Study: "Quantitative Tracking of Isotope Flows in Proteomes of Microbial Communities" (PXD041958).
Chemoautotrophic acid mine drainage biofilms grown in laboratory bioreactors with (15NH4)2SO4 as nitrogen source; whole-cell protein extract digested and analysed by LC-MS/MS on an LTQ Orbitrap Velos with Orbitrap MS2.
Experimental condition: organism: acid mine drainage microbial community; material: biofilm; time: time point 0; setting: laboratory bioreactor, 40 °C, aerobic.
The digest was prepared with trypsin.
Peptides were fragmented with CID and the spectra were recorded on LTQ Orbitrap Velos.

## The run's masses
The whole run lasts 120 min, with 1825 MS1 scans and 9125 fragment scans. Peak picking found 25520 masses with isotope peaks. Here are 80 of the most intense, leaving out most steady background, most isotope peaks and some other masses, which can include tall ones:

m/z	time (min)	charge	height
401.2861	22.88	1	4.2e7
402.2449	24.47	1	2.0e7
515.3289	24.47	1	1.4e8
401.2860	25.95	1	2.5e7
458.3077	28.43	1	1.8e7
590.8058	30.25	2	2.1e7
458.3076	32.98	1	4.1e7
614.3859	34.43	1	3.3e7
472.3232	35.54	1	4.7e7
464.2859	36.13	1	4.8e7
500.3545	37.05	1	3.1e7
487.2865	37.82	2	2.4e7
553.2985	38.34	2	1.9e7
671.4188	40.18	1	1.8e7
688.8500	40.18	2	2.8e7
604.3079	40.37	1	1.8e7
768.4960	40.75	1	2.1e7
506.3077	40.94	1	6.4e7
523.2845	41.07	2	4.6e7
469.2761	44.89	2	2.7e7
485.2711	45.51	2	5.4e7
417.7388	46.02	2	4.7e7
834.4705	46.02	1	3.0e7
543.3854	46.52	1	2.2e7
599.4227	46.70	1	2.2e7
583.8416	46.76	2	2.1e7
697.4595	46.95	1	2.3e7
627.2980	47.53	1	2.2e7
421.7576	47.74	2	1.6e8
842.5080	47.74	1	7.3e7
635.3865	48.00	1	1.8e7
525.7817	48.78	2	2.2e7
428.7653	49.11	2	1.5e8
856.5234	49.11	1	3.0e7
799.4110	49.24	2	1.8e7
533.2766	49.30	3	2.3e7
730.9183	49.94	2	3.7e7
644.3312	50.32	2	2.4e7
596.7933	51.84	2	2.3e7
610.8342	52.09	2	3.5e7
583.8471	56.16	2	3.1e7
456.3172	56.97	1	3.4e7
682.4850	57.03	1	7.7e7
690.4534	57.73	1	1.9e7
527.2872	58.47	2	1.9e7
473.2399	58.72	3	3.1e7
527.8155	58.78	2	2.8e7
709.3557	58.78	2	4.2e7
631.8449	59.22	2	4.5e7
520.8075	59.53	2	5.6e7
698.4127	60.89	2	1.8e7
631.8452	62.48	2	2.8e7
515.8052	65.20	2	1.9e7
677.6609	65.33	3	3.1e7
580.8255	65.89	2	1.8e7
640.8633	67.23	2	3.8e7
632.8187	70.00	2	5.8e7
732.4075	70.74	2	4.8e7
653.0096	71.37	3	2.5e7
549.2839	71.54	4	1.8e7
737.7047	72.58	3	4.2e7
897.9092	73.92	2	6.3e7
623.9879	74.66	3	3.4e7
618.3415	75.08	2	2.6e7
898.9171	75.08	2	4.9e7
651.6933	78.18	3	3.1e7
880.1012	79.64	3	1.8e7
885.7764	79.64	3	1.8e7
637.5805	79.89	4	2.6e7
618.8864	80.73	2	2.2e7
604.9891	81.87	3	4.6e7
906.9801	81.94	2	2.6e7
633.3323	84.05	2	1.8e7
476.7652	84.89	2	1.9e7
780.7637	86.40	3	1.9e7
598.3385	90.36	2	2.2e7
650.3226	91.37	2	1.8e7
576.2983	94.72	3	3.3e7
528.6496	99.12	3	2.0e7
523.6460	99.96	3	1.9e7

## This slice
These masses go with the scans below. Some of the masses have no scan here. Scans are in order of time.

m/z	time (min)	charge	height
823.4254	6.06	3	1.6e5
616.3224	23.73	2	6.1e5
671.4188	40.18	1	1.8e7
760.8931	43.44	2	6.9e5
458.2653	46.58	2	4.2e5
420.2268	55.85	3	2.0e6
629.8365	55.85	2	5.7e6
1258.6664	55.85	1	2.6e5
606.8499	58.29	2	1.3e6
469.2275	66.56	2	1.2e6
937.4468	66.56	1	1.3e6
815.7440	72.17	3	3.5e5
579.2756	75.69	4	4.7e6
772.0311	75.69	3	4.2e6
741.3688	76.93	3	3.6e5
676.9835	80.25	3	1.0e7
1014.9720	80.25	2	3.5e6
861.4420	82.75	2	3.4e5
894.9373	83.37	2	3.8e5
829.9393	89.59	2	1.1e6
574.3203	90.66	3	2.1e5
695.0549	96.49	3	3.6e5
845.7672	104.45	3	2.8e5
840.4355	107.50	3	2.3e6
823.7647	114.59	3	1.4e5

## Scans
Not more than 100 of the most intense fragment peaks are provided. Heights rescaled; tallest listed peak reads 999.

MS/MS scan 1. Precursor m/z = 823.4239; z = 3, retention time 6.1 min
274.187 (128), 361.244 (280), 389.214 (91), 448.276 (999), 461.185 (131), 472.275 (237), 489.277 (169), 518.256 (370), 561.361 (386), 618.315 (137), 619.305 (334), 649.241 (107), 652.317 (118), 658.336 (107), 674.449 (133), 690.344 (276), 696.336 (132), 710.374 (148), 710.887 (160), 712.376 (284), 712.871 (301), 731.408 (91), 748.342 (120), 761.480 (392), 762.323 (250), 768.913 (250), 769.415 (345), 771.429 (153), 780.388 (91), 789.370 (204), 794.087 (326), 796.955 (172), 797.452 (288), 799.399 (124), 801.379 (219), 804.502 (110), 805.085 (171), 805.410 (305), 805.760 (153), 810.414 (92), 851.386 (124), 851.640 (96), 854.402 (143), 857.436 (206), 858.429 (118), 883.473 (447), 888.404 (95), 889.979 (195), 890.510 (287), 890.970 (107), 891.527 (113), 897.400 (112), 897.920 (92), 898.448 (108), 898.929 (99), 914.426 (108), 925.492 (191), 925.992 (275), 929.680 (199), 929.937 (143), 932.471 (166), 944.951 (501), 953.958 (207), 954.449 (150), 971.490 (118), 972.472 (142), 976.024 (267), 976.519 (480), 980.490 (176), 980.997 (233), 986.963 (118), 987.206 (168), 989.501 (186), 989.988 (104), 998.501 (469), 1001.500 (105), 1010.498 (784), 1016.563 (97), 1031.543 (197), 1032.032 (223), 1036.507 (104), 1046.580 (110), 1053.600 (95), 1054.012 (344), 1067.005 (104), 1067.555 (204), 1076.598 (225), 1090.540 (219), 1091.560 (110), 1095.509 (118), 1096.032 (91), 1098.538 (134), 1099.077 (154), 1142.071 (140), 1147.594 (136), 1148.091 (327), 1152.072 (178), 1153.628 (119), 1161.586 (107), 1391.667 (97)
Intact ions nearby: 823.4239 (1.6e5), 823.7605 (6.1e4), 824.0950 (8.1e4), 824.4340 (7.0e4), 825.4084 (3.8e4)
Top hit: ALVLNLEENEVGAALLEATEDVR
Chance of being right: 85%
Also possible: none of these (15%)
Labelled peaks: y4 (518.26), y5 (619.31), y6 (690.34), y7-H2O (801.38), y8 (932.47), y2 (274.19), y16++ (858.43), y17-NH3++ (914.43), y19++ (1036.51), y3 (389.21)

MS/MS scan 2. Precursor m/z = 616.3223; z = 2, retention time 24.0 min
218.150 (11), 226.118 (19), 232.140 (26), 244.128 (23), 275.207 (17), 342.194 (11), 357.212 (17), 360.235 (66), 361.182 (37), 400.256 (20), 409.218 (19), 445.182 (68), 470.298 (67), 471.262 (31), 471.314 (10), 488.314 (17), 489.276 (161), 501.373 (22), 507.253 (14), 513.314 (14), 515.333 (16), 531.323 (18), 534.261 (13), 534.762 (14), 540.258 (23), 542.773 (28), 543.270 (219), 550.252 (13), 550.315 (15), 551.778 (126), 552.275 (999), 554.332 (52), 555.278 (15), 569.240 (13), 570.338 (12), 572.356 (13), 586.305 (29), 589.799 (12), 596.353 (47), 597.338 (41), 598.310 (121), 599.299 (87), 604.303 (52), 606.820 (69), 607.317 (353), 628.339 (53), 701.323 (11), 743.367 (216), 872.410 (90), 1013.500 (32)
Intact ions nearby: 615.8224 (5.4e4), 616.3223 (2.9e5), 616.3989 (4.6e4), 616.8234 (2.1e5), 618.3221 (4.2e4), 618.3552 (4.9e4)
Top hit: LSGVRDDEGRK
Chance of being right: 95%
Labelled peaks: precursor-H2O++ (607.32), b10++ (543.27), b7 (743.37), y4 (489.28), b8 (872.41), y3 (360.24), b6 (628.34), y5 (604.30), y4-H2O (471.26), int SGV (244.13), int SGV-H2O (226.12), b4 (357.21), b10-H2O++ isotope (534.76), b5 (513.31), b10-H2O++ (534.26), y6-H2O (701.32)

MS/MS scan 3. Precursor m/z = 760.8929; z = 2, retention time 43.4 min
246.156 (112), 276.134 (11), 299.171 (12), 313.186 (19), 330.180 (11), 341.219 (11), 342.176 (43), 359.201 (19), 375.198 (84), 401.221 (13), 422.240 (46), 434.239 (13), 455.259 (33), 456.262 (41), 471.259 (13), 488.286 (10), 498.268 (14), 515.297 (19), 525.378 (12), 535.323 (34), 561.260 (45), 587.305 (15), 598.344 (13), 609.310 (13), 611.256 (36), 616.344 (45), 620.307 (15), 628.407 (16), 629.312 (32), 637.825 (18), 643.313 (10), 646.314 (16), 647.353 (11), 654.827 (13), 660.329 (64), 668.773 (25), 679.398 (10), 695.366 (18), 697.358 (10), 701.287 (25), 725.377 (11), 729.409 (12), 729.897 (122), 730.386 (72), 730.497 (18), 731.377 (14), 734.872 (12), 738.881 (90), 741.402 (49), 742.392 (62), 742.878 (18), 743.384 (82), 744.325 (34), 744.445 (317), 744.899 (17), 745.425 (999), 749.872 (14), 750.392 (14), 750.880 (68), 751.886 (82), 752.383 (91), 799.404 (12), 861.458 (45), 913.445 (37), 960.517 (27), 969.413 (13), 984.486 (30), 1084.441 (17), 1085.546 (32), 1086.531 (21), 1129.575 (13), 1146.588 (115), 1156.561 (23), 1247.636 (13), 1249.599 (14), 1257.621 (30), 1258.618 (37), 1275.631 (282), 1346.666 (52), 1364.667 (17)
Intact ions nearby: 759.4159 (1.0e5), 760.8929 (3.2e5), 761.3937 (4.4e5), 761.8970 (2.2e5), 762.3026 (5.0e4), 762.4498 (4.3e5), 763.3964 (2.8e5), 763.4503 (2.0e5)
Top hit: VFTATANRVGEEAR
Chance of being right: 98%
Labelled peaks: b12 (1275.63), b11 (1146.59), y2 (246.16), precursor-NH3++ (752.38), y3 (375.20), precursor-H2O++ (751.89), y6 (660.33), b13 (1346.67), b8 (861.46), y5 (561.26), b12-H2O isotope (1258.62), y8-NH3 (913.45), b12-H2O++ (629.31), y9-NH3 (984.49), b12-H2O (1257.62), b9 (960.52), y11-NH3 (1156.56), y12++ (637.83), y11++ (587.31), a12 (1247.64), b4-H2O (401.22), y7-NH3 (799.40), b3-H2O (330.18)

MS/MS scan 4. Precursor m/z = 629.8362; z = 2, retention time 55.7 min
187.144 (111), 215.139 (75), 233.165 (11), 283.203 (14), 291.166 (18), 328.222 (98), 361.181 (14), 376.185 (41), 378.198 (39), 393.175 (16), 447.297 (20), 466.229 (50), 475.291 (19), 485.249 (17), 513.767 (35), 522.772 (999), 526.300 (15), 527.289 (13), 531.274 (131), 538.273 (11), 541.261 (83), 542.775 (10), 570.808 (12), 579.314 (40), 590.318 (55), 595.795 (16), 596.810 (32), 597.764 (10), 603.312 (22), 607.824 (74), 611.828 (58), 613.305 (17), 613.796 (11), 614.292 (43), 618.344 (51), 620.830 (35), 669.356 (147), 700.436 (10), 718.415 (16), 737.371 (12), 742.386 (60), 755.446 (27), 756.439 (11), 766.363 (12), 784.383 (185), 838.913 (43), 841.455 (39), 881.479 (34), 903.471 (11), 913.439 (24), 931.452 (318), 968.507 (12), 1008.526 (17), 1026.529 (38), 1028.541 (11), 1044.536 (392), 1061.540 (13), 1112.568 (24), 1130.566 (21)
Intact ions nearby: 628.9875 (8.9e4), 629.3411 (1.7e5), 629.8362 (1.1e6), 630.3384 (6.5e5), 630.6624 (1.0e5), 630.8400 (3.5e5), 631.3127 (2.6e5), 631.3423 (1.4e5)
Top hit: TILFDKYSGSK
Chance of being right: 99%
Labelled peaks: y9++ (522.77), y9 (1044.54), y8 (931.45), y7 (784.38), y6 (669.36), a2 (187.14), b3 (328.22), y5 (541.26), b2 (215.14), b5 (590.32), y8++ (466.23), int LFD (376.19), y10++ (579.31), y4 (378.20), y9-H2O (1026.53), precursor-H2O++ (620.83), y9-H2O++ (513.77), b7 (881.48), b10 (1112.57), y8-H2O (913.44), a4 (447.30), b4 (475.29), y3 (291.17), b6 (718.42), b8 (968.51)

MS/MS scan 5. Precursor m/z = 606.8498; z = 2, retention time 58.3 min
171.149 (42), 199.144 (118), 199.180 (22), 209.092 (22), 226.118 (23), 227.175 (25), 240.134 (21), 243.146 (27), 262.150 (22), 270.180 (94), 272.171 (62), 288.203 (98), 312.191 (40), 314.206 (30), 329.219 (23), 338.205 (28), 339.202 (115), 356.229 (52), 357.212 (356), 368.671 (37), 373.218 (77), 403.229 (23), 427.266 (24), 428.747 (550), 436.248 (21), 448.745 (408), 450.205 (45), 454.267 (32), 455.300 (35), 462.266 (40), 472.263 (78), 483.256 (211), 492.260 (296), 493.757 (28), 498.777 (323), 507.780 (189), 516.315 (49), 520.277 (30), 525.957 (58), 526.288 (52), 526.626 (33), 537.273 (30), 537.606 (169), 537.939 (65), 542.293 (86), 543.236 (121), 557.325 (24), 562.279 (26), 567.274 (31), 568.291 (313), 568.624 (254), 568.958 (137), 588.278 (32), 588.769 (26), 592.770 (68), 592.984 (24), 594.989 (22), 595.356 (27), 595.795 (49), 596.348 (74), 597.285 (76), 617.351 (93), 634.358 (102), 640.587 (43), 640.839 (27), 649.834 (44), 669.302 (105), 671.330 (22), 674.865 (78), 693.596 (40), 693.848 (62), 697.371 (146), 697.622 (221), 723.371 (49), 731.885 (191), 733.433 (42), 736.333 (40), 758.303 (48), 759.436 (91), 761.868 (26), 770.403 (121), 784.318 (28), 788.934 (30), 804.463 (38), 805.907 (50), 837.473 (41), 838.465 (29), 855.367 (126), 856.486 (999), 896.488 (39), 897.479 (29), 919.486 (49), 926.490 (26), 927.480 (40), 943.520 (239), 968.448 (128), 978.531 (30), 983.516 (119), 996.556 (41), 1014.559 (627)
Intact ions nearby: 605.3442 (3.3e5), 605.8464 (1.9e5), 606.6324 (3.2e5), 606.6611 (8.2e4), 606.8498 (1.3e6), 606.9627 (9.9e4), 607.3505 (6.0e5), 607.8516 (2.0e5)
Top hit: VVASPPSLSLSR
Chance of being right: 99%
Labelled peaks: y8 (856.49), y10 (1014.56), y8++ (428.75), b4 (357.21), y10-H2O++ (498.78), y9 (943.52), y10++ (507.78), b2 (199.14), b4-H2O (339.20), b3 (270.18), y7 (759.44), y9++ (472.26), a2 (171.15), y4 (462.27), b5 (454.27), int LSL (314.21), b9 (838.47), y9-NH3 (926.49), a4 (329.22), y2 (262.15)

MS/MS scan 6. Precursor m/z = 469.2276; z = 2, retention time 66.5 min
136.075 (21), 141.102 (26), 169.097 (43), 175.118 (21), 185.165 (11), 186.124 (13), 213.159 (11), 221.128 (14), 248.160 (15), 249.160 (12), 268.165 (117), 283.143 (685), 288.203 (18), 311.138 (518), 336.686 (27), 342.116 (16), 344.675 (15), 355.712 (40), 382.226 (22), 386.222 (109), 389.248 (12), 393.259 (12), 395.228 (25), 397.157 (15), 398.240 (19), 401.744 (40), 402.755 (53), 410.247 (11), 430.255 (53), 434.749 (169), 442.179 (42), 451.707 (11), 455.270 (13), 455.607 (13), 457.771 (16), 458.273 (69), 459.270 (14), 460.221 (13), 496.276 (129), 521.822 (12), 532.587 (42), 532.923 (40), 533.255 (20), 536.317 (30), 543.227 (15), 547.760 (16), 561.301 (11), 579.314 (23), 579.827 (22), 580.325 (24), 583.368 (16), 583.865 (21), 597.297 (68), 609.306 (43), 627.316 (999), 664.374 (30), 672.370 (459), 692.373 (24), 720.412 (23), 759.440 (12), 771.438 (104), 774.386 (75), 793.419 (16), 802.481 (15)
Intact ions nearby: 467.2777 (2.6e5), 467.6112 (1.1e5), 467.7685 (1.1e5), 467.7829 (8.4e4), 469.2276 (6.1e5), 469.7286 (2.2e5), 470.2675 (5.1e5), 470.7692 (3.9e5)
Top hit: YFMTFTK
Chance of being right: 98%
Labelled peaks: y5 (627.32), a2 (283.14), b2 (311.14), y4 (496.28), y6 (774.39), y5-H2O (609.31), b3 (442.18), y3 (395.23), Imm-Y (136.08), y2 (248.16), b4 (543.23), precursor-H2O++ (460.22)

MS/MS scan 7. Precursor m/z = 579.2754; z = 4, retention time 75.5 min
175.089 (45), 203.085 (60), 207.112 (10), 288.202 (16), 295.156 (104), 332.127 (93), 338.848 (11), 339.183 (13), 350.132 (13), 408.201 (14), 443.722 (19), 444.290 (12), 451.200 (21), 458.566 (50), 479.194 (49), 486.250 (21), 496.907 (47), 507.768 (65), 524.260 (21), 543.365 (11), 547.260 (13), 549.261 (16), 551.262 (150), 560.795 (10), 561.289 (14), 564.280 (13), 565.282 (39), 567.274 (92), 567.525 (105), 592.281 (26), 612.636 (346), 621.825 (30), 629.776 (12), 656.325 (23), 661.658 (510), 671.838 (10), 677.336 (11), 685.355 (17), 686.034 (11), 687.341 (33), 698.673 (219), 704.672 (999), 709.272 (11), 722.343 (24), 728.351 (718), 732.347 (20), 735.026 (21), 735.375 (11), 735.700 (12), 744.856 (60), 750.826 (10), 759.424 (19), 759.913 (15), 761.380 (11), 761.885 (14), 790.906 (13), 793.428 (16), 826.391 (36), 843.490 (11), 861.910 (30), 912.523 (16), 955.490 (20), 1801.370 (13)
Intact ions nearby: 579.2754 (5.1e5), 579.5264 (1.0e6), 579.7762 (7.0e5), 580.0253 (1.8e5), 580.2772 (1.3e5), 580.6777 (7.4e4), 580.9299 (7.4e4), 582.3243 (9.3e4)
Top hit: MAEFLAYDMIDKAPEERER
Chance of being right: 99%
Labelled peaks: y17+++ (704.67), y18+++ (728.35), y16+++ (661.66), y15+++ (612.64), y13+++ (551.26), y4++ (295.16), b3 (332.13), y8++ (507.77), b2 (203.09), y12++ (744.86), y11+++ (458.57), b4 (479.19), y12+++ (496.91), a2 (175.09), y9++ (565.28), y11++ (687.34), y14++ (861.91), y10++ (621.83), b5 (592.28), a4 (451.20), y7++ (443.72), y6++ (408.20), y8+++ isotope (339.18), int AYD (350.13), y8+++ (338.85)

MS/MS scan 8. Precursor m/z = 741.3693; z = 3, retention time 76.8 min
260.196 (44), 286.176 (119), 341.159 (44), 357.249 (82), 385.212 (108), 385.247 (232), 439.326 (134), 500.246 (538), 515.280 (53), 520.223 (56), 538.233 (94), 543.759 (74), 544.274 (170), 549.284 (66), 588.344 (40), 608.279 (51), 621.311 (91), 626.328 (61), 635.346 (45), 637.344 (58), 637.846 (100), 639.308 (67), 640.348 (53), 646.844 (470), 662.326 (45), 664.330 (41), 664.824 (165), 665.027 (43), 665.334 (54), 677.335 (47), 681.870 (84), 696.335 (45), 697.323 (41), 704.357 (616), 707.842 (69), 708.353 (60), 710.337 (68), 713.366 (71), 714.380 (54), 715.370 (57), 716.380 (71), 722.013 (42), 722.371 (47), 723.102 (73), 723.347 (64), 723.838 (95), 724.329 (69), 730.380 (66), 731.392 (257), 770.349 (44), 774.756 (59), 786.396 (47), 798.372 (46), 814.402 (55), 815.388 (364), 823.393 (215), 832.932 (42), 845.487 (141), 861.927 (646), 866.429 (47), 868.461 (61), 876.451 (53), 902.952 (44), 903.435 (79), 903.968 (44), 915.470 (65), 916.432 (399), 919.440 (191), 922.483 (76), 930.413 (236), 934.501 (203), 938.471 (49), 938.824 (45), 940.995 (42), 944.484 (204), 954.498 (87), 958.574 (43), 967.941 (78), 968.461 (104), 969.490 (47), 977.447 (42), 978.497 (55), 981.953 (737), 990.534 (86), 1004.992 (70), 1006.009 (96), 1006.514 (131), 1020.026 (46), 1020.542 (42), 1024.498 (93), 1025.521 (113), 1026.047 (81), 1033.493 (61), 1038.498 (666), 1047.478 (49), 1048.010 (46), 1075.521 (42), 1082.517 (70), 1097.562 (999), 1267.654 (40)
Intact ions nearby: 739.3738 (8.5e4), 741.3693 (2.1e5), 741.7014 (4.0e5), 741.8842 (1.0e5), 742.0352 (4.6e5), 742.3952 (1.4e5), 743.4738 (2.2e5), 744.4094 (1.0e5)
Top hit: RLDDVSEDRELYPGWMIK
Chance of being right: 99%
Labelled peaks: b16++ (981.95), b17++ (1038.50), y14++ (861.93), y11++ (704.36), b4 (500.25), y10++ (646.84), b15++ (916.43), b7 (815.39), y6 (731.39), b8 (930.41), b14++ (823.39), y15++ (919.44), b11++ (664.82), y17-H2O++ (1024.50), y16-H2O++ (967.94), b9++ (543.76), y17++ (1033.49), b10++ (608.28), y2 (260.20), int PGW (341.16)

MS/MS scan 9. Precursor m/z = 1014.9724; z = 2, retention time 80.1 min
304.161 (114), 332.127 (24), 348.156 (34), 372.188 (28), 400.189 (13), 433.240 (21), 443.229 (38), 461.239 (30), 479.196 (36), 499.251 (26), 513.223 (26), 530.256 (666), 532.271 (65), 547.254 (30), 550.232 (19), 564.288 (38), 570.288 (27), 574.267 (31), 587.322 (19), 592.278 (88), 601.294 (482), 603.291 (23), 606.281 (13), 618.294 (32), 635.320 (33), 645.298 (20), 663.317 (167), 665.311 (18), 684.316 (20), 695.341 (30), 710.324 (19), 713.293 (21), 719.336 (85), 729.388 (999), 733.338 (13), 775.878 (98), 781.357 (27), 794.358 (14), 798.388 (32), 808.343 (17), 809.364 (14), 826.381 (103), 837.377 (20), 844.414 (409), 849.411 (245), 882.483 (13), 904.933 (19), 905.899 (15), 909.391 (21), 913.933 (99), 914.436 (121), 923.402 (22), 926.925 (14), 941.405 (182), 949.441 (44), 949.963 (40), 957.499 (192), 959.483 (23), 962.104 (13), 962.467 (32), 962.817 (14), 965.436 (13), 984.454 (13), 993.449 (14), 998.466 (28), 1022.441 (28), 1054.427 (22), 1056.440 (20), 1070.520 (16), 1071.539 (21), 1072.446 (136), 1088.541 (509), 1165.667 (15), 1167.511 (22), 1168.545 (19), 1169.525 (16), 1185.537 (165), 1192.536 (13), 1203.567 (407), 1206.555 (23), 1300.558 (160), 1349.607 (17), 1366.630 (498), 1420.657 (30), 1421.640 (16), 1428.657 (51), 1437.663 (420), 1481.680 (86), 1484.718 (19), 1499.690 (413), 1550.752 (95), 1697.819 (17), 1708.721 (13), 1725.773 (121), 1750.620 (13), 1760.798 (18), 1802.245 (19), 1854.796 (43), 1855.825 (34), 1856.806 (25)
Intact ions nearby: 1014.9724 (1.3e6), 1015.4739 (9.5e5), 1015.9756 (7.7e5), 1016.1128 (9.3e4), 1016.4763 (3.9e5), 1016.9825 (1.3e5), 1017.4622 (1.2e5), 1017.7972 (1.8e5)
Relative to scan 7, this peptide measures about 285.14 Da lighter. The peaks in common include scan 7's b3, b4 and b5. Shifted by that mass, divided by the ion's charge: scan 7's y14++ to 719.34 (y12++ here).
Top hit: MAEFLAYDMIDKAPEER
Chance of being right: 99%
Labelled peaks: y6 (729.39), y4 (530.26), y9 (1088.54), y11 (1366.63), y5 (601.29), y12 (1437.66), b13 (1499.69), y7 (844.41), y10 (1203.57), y14++ (849.41), y8 (957.50), b8 (941.41), b6 (663.32), b10 (1185.54), b11 (1300.56), b9 (1072.45), b15 (1725.77), y15++ isotope (914.44), y2 (304.16), b7 (826.38), y15++ (913.93), y13++ (775.88), y13 (1550.75), b5 (592.28), b13-H2O (1481.68), y12++ (719.34), b12 (1428.66), a5 (564.29), b4 (479.20), int AEF (348.16), a6 (635.32), a7 (798.39), b5-H2O (574.27), int AEFL (461.24), b3 (332.13), b9-H2O (1054.43), b10-H2O (1167.51), b8-H2O (923.40), y15-H2O++ (904.93), y11-NH3 (1349.61), y14 (1697.82), y9-H2O (1070.52)

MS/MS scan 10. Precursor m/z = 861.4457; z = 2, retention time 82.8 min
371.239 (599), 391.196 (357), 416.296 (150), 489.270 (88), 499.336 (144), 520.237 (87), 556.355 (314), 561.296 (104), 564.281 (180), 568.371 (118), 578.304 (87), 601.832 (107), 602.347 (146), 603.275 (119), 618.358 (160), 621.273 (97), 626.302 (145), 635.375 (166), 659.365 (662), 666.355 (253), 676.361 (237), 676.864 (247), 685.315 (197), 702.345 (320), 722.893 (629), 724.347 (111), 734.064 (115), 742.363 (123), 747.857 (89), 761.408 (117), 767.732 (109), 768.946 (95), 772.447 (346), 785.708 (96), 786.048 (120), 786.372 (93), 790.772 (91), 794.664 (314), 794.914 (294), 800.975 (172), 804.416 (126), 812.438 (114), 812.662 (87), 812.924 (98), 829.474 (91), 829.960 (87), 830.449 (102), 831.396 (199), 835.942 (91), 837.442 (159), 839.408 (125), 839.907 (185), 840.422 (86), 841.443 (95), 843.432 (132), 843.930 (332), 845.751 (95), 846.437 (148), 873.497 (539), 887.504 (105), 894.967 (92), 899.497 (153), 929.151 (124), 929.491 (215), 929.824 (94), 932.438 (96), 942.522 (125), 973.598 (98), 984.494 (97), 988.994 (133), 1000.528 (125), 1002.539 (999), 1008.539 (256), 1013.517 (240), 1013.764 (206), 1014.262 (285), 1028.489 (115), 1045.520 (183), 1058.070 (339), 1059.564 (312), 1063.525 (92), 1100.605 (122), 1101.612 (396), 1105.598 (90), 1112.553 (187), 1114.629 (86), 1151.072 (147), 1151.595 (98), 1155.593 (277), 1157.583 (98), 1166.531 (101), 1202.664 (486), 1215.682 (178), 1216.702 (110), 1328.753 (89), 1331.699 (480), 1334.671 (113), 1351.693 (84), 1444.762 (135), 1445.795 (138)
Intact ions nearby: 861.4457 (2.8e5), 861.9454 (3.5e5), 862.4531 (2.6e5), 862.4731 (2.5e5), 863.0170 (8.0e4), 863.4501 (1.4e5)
Top hit: NYIETVETLCGKPVR
Chance of being right: 99%
Labelled peaks: y9 (1002.54), y6 (659.37), y13++ (722.89), y3 (371.24), y8 (873.50), y11 (1202.66), y12 (1331.70), y10 (1101.61), b3 (391.20), y7 (772.45), b6-H2O (702.35), y5 (556.36), y12++ (666.36), b7-H2O (831.40), b9-H2O (1045.52), y4 (499.34), y13 (1444.76), y14++ (804.42), b5-H2O (603.28), y11++ (601.83), b10 (1166.53), b8-H2O (932.44), b9 (1063.53), b4 (520.24)

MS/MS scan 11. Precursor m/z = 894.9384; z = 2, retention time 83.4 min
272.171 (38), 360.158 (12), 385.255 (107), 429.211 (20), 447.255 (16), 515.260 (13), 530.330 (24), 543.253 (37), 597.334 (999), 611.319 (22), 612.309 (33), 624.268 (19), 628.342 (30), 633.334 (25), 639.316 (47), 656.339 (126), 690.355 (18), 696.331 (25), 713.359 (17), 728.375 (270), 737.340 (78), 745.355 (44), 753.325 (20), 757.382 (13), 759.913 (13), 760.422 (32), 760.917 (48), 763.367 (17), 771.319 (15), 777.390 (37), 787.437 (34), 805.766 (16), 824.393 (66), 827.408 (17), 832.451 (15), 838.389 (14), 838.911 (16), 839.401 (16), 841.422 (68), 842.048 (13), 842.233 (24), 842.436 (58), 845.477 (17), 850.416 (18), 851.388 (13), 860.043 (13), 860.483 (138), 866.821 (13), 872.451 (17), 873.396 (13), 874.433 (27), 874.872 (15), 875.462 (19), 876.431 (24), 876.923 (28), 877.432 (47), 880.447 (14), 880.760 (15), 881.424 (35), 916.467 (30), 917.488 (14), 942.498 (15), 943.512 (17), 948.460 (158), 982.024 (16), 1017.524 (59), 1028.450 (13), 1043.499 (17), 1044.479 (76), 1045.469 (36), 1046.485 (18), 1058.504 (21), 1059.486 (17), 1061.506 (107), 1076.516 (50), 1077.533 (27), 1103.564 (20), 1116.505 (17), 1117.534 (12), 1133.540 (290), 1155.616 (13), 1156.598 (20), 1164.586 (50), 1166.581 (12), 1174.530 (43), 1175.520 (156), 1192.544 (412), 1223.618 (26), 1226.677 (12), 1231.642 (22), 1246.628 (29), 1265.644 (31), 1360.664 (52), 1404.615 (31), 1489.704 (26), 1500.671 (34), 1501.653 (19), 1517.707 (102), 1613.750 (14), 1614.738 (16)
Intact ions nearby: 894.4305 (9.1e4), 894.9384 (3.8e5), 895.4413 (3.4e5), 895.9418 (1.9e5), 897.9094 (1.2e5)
Top hit: IWENIGQGYMPDLPR
Chance of being right: 99%
Labelled peaks: y5 (597.33), b10 (1192.54), y10 (1133.54), y6 (728.38), y8 (948.46), b10-NH3 (1175.52), b5 (656.34), y3 (385.26), b9 (1061.51), b13 (1517.71), b9-NH3 (1044.48), b7 (841.42), b7-NH3 (824.39), y12 (1360.66), y9 (1076.52), b5-NH3 (639.32), y13++ (745.36), b10-H2O (1174.53), y2 (272.17), b4 (543.25), b13-NH3 (1500.67), b12 (1404.62), a5 (628.34), y11 (1246.63), y13 (1489.70), b6-NH3 (696.33), y9-H2O (1058.50), b3 (429.21), y9-NH3 (1059.49), y10-NH3 (1116.51), b9-H2O (1043.50), b6 (713.36), y14++ (838.39), a4 (515.26)

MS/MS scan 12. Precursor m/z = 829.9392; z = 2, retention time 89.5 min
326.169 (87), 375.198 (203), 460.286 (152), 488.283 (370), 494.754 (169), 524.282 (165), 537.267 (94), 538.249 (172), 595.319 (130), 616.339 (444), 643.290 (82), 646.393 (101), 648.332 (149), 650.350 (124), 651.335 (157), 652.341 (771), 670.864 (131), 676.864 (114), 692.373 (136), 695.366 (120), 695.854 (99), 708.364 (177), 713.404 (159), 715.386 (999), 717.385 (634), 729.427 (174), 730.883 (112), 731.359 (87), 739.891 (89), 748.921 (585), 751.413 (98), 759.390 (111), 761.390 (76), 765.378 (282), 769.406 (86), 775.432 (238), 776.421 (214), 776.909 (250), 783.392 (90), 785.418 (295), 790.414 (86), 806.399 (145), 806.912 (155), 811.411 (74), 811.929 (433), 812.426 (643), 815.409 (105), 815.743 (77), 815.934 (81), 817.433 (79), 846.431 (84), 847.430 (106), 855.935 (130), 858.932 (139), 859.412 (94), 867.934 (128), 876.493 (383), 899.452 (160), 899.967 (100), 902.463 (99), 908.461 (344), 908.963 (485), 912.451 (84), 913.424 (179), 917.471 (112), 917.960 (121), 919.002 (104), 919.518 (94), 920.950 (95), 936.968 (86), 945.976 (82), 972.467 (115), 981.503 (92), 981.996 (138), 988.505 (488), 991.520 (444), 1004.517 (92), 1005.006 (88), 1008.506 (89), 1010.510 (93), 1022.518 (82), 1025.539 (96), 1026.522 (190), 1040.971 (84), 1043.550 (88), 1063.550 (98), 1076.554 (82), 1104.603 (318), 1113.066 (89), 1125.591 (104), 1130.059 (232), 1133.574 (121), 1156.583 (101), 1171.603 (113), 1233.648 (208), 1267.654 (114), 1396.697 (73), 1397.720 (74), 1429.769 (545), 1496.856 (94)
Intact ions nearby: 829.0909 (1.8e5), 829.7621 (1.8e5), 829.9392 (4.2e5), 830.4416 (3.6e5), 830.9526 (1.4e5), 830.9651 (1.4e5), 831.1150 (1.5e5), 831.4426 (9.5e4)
Top hit: QTPVELDFLQIERA
Chance of being right: 99%
Labelled peaks: y12++ (715.39), y12 (1429.77), y5 (616.34), y8 (991.52), y7 (876.49), y4 (488.28), y9 (1104.60), b13++ (785.42), b7-H2O (765.38), b13-NH3++ (776.91), b13-H2O++ (776.42), y10 (1233.65), y3 (375.20), b9-NH3 (1026.52), b8-NH3 (913.42), y6 (729.43), b5-NH3 (538.25), b6-NH3 (651.34), b6-H2O (650.35), b11-NH3 (1267.65), b10 (1171.60), b9-H2O (1025.54), b5-H2O (537.27), b7 (783.39), b9 (1043.55), int PVE (326.17), b8-H2O (912.45), b12-NH3 (1396.70)

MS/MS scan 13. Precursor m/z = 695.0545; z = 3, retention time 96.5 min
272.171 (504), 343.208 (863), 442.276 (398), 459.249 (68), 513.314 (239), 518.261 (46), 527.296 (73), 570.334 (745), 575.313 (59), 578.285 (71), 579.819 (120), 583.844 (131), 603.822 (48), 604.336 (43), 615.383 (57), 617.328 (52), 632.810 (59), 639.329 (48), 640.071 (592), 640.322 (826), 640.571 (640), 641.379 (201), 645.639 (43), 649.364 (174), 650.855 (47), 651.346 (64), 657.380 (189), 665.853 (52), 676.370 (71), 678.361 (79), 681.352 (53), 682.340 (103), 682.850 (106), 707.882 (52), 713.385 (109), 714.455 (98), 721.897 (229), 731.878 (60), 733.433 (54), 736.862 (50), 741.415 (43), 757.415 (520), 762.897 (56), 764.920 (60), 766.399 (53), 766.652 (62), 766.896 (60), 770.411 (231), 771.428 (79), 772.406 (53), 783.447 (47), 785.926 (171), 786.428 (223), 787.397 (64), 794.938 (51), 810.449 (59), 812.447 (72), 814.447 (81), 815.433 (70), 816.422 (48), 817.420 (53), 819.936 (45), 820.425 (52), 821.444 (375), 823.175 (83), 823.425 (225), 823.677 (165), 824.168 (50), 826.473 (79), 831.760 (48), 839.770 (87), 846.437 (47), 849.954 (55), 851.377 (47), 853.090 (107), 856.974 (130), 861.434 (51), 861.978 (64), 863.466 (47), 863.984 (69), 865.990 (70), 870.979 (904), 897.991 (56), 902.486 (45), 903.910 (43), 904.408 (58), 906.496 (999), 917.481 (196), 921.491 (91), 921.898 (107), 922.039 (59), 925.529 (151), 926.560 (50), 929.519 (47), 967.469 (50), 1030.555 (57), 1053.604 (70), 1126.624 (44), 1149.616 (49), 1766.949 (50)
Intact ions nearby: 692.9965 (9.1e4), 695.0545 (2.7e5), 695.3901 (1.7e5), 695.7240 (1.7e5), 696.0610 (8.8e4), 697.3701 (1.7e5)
Top hit: LDGKDLALVQLFEAGAVAPR
Chance of being right: 99%
Labelled peaks: b18++ (906.50), b17++ (870.98), y3 (343.21), y6 (570.33), b14++ (757.42), y2 (272.17), y4 (442.28), b16++ (821.44), y5 (513.31), y8 (770.41), b13++ (721.90), b15++ isotope (786.43), y7 (641.38), y9 (917.48), b12++ (657.38), b15++ (785.93), b9 (925.53), b11++ (583.84), y11++ (579.82), b7 (713.39), b8 (826.47), b10++ (527.30), b16-H2O++ (812.45), b10 (1053.60), y9++ (459.25), b17-H2O++ (861.98), y10 (1030.56), b18-NH3++ (897.99), int QLFE (518.26)

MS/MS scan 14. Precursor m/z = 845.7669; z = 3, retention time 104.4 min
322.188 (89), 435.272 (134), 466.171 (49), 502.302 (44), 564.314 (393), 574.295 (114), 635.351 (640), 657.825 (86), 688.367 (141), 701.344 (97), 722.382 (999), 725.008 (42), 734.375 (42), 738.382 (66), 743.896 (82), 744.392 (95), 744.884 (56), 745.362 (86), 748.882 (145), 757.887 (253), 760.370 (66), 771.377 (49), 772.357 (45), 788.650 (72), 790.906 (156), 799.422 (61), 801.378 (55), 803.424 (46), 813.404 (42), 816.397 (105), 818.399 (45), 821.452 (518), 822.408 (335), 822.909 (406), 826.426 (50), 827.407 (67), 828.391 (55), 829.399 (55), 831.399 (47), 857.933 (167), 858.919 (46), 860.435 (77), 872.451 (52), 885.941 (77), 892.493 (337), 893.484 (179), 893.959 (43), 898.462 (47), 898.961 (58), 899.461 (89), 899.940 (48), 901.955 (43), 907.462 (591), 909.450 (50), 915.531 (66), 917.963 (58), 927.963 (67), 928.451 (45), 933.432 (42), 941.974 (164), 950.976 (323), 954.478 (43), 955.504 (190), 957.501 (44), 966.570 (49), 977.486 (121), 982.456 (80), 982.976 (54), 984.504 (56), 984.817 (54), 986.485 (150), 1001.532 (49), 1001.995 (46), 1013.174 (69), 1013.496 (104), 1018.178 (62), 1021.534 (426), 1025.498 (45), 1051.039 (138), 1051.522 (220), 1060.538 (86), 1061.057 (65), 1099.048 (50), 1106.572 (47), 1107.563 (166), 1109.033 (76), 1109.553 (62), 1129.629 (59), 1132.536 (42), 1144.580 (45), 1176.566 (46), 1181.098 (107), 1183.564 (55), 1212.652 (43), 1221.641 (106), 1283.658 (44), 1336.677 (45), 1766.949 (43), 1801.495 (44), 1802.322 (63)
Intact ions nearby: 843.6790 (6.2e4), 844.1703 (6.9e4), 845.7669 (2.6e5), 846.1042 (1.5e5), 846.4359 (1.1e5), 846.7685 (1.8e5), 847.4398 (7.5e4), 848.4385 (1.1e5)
Top hit: LAAQ[Deamidated]M[Oxidation]GRPLPFDSLEAVSAEIFR
Chance of being right: 90%
Labelled peaks: y6 (722.38), y5 (635.35), b17++ (907.46), y7 (821.45), y9 (1021.53), b15++ isotope (822.91), y4 (564.31), y8 (892.49), b15++ (822.41), b18++ (950.98), b14++ (757.89), b9 (955.50), b16++ (857.93), b21++ (1107.56), b18-H2O++ (941.97), y14++ (790.91), b19++ (986.49), b14-H2O++ (748.88), y3 (435.27), b19-H2O++ (977.49), b22++ (1181.10), y11 (1221.64), b13++ (701.34), y2 (322.19), b17-H2O++ 2nd isotope (899.46), b7 (745.36), b12++ (657.83), b17-H2O++ isotope (898.96), b21-NH3++ (1099.05), b17-H2O++ (898.46), y12 (1336.68), b15-H2O++ (813.40)

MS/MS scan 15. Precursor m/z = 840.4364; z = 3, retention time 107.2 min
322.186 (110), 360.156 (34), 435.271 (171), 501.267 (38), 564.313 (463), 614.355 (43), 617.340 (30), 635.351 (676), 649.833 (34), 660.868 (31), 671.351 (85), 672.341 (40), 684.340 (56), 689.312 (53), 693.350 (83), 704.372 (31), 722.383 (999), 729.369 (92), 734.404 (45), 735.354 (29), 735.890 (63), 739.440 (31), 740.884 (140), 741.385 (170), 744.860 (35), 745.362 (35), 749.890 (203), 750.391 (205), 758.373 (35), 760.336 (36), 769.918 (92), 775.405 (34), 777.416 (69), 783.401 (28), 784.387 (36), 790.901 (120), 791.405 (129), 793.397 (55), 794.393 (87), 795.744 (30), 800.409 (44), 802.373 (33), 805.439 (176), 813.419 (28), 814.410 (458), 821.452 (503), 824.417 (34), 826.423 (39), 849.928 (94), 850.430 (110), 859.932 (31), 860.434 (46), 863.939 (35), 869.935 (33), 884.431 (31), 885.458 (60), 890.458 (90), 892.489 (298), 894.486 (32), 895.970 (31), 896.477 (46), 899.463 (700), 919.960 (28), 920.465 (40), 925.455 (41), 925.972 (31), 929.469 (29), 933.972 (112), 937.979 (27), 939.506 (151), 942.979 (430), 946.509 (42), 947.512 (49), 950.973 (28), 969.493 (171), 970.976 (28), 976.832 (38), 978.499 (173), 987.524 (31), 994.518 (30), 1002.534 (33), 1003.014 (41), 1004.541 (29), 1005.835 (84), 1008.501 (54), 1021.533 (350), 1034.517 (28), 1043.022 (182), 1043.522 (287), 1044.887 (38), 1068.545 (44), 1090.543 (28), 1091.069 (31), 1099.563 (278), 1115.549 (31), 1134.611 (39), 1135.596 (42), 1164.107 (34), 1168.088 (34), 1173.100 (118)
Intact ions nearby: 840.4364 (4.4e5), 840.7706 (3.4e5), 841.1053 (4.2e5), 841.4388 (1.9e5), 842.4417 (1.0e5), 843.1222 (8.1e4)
Top hit: LAAQ[Deamidated]MGRPLPFDSLEAVSAEIFR
Chance of being right: 45%
Also possible: none of these (55%)
Labelled peaks: y6 (722.38), b17++ (899.46), y5 (635.35), y7 (821.45), y4 (564.31), b15++ (814.41), b18++ (942.98), y9 (1021.53), y8 (892.49), b20++ isotope (1043.52), b21++ (1099.56), b14++ isotope (750.39), b14++ (749.89), b20++ (1043.02), b19++ (978.50), y3 (435.27), b19-H2O++ (969.49), b14-H2O++ isotope (741.39), b9 (939.51), b14-H2O++ (740.88), y14++ isotope (791.41), y14++ (790.90), b22++ (1173.10), b18-H2O++ (933.97), b16++ isotope (850.43), y2 (322.19), b16++ (849.93), b7 (729.37), b17-H2O++ (890.46), b13++ (693.35), b13-H2O++ (684.34), int PFDSLE (689.31), y16++ isotope (896.48), b8 (826.42), y10 (1134.61), int PFD (360.16), b12++ (649.83), y21++ (1168.09), y18++ (1002.53), y16++ (895.97), y6-H2O (704.37), y5-H2O (617.34)

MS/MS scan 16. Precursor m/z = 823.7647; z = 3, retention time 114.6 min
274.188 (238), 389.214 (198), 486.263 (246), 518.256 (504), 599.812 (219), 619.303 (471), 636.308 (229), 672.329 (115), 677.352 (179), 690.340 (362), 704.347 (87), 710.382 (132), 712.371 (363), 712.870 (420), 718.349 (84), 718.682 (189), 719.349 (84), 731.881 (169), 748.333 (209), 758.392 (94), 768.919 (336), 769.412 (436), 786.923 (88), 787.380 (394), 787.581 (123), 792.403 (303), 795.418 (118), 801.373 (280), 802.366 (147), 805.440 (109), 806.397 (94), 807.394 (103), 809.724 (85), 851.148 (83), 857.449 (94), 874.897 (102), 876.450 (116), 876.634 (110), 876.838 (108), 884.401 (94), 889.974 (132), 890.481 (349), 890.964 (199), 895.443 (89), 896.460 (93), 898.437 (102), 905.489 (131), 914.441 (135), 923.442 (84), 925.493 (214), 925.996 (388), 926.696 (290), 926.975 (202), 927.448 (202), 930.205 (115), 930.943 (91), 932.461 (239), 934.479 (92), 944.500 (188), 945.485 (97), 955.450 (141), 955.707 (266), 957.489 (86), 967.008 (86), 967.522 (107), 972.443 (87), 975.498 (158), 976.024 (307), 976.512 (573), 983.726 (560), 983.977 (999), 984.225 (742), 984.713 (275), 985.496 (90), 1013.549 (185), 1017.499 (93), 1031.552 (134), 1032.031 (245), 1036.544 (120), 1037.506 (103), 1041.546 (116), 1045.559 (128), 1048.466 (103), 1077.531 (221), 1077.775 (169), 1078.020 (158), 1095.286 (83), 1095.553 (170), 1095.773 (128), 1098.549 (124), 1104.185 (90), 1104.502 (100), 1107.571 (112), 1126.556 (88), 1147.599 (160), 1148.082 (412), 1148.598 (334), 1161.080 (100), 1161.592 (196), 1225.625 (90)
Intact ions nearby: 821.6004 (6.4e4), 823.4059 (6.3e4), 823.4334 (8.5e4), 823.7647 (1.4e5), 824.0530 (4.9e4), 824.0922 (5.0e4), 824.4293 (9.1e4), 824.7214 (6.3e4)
Relative to scan 1, the neutral mass is about 1.02 Da heavier. The peaks in common include that scan's y2, y3, y4, y5, y6 and y8.
Top hit: ALVLNLEEN[Deamidated]EVGAALLEATEDVR
Chance of being right: 50%
Also possible: ALVLN[Deamidated]LEENEVGAALLEATEDVR (25%); ALVLNLEENEVGAALLEATEDVR with an M+1 precursor (10%); none of these (15%)
Labelled peaks (top candidate): y4 (518.26), y5 (619.30), y6 (690.34), y7-H2O (801.37), y8 (932.46), y2 (274.19), y3 (389.21), y7-NH3 (802.37), y8-H2O (914.44), y9 (1045.56), y6-H2O (672.33), b11 (1225.63), b10 (1126.56), y17++ (923.44)

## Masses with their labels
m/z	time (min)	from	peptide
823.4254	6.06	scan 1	ALVLNLEENEVGAALLEATEDVR
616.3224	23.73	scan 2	LSGVRDDEGRK
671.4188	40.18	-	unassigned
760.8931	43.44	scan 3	VFTATANRVGEEAR
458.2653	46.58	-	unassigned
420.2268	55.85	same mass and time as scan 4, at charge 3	TILFDKYSGSK
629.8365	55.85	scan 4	TILFDKYSGSK
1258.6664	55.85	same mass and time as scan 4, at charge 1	TILFDKYSGSK
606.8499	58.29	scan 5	VVASPPSLSLSR
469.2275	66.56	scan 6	YFMTFTK
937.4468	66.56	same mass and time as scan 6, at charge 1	YFMTFTK
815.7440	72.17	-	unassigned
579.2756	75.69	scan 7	MAEFLAYDMIDKAPEERER
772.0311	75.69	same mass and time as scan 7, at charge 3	MAEFLAYDMIDKAPEERER
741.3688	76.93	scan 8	RLDDVSEDRELYPGWMIK
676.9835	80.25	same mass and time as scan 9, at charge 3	MAEFLAYDMIDKAPEER
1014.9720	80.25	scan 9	MAEFLAYDMIDKAPEER
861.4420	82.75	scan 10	NYIETVETLCGKPVR
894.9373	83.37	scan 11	IWENIGQGYMPDLPR
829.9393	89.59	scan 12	QTPVELDFLQIERA
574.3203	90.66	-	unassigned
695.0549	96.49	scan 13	LDGKDLALVQLFEAGAVAPR
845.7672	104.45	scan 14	LAAQ[Deamidated]M[Oxidation]GRPLPFDSLEAVSAEIFR
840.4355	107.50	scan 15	LAAQ[Deamidated]MGRPLPFDSLEAVSAEIFR (only a guess)
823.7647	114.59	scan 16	ALVLNLEEN[Deamidated]EVGAALLEATEDVR (modification uncertain)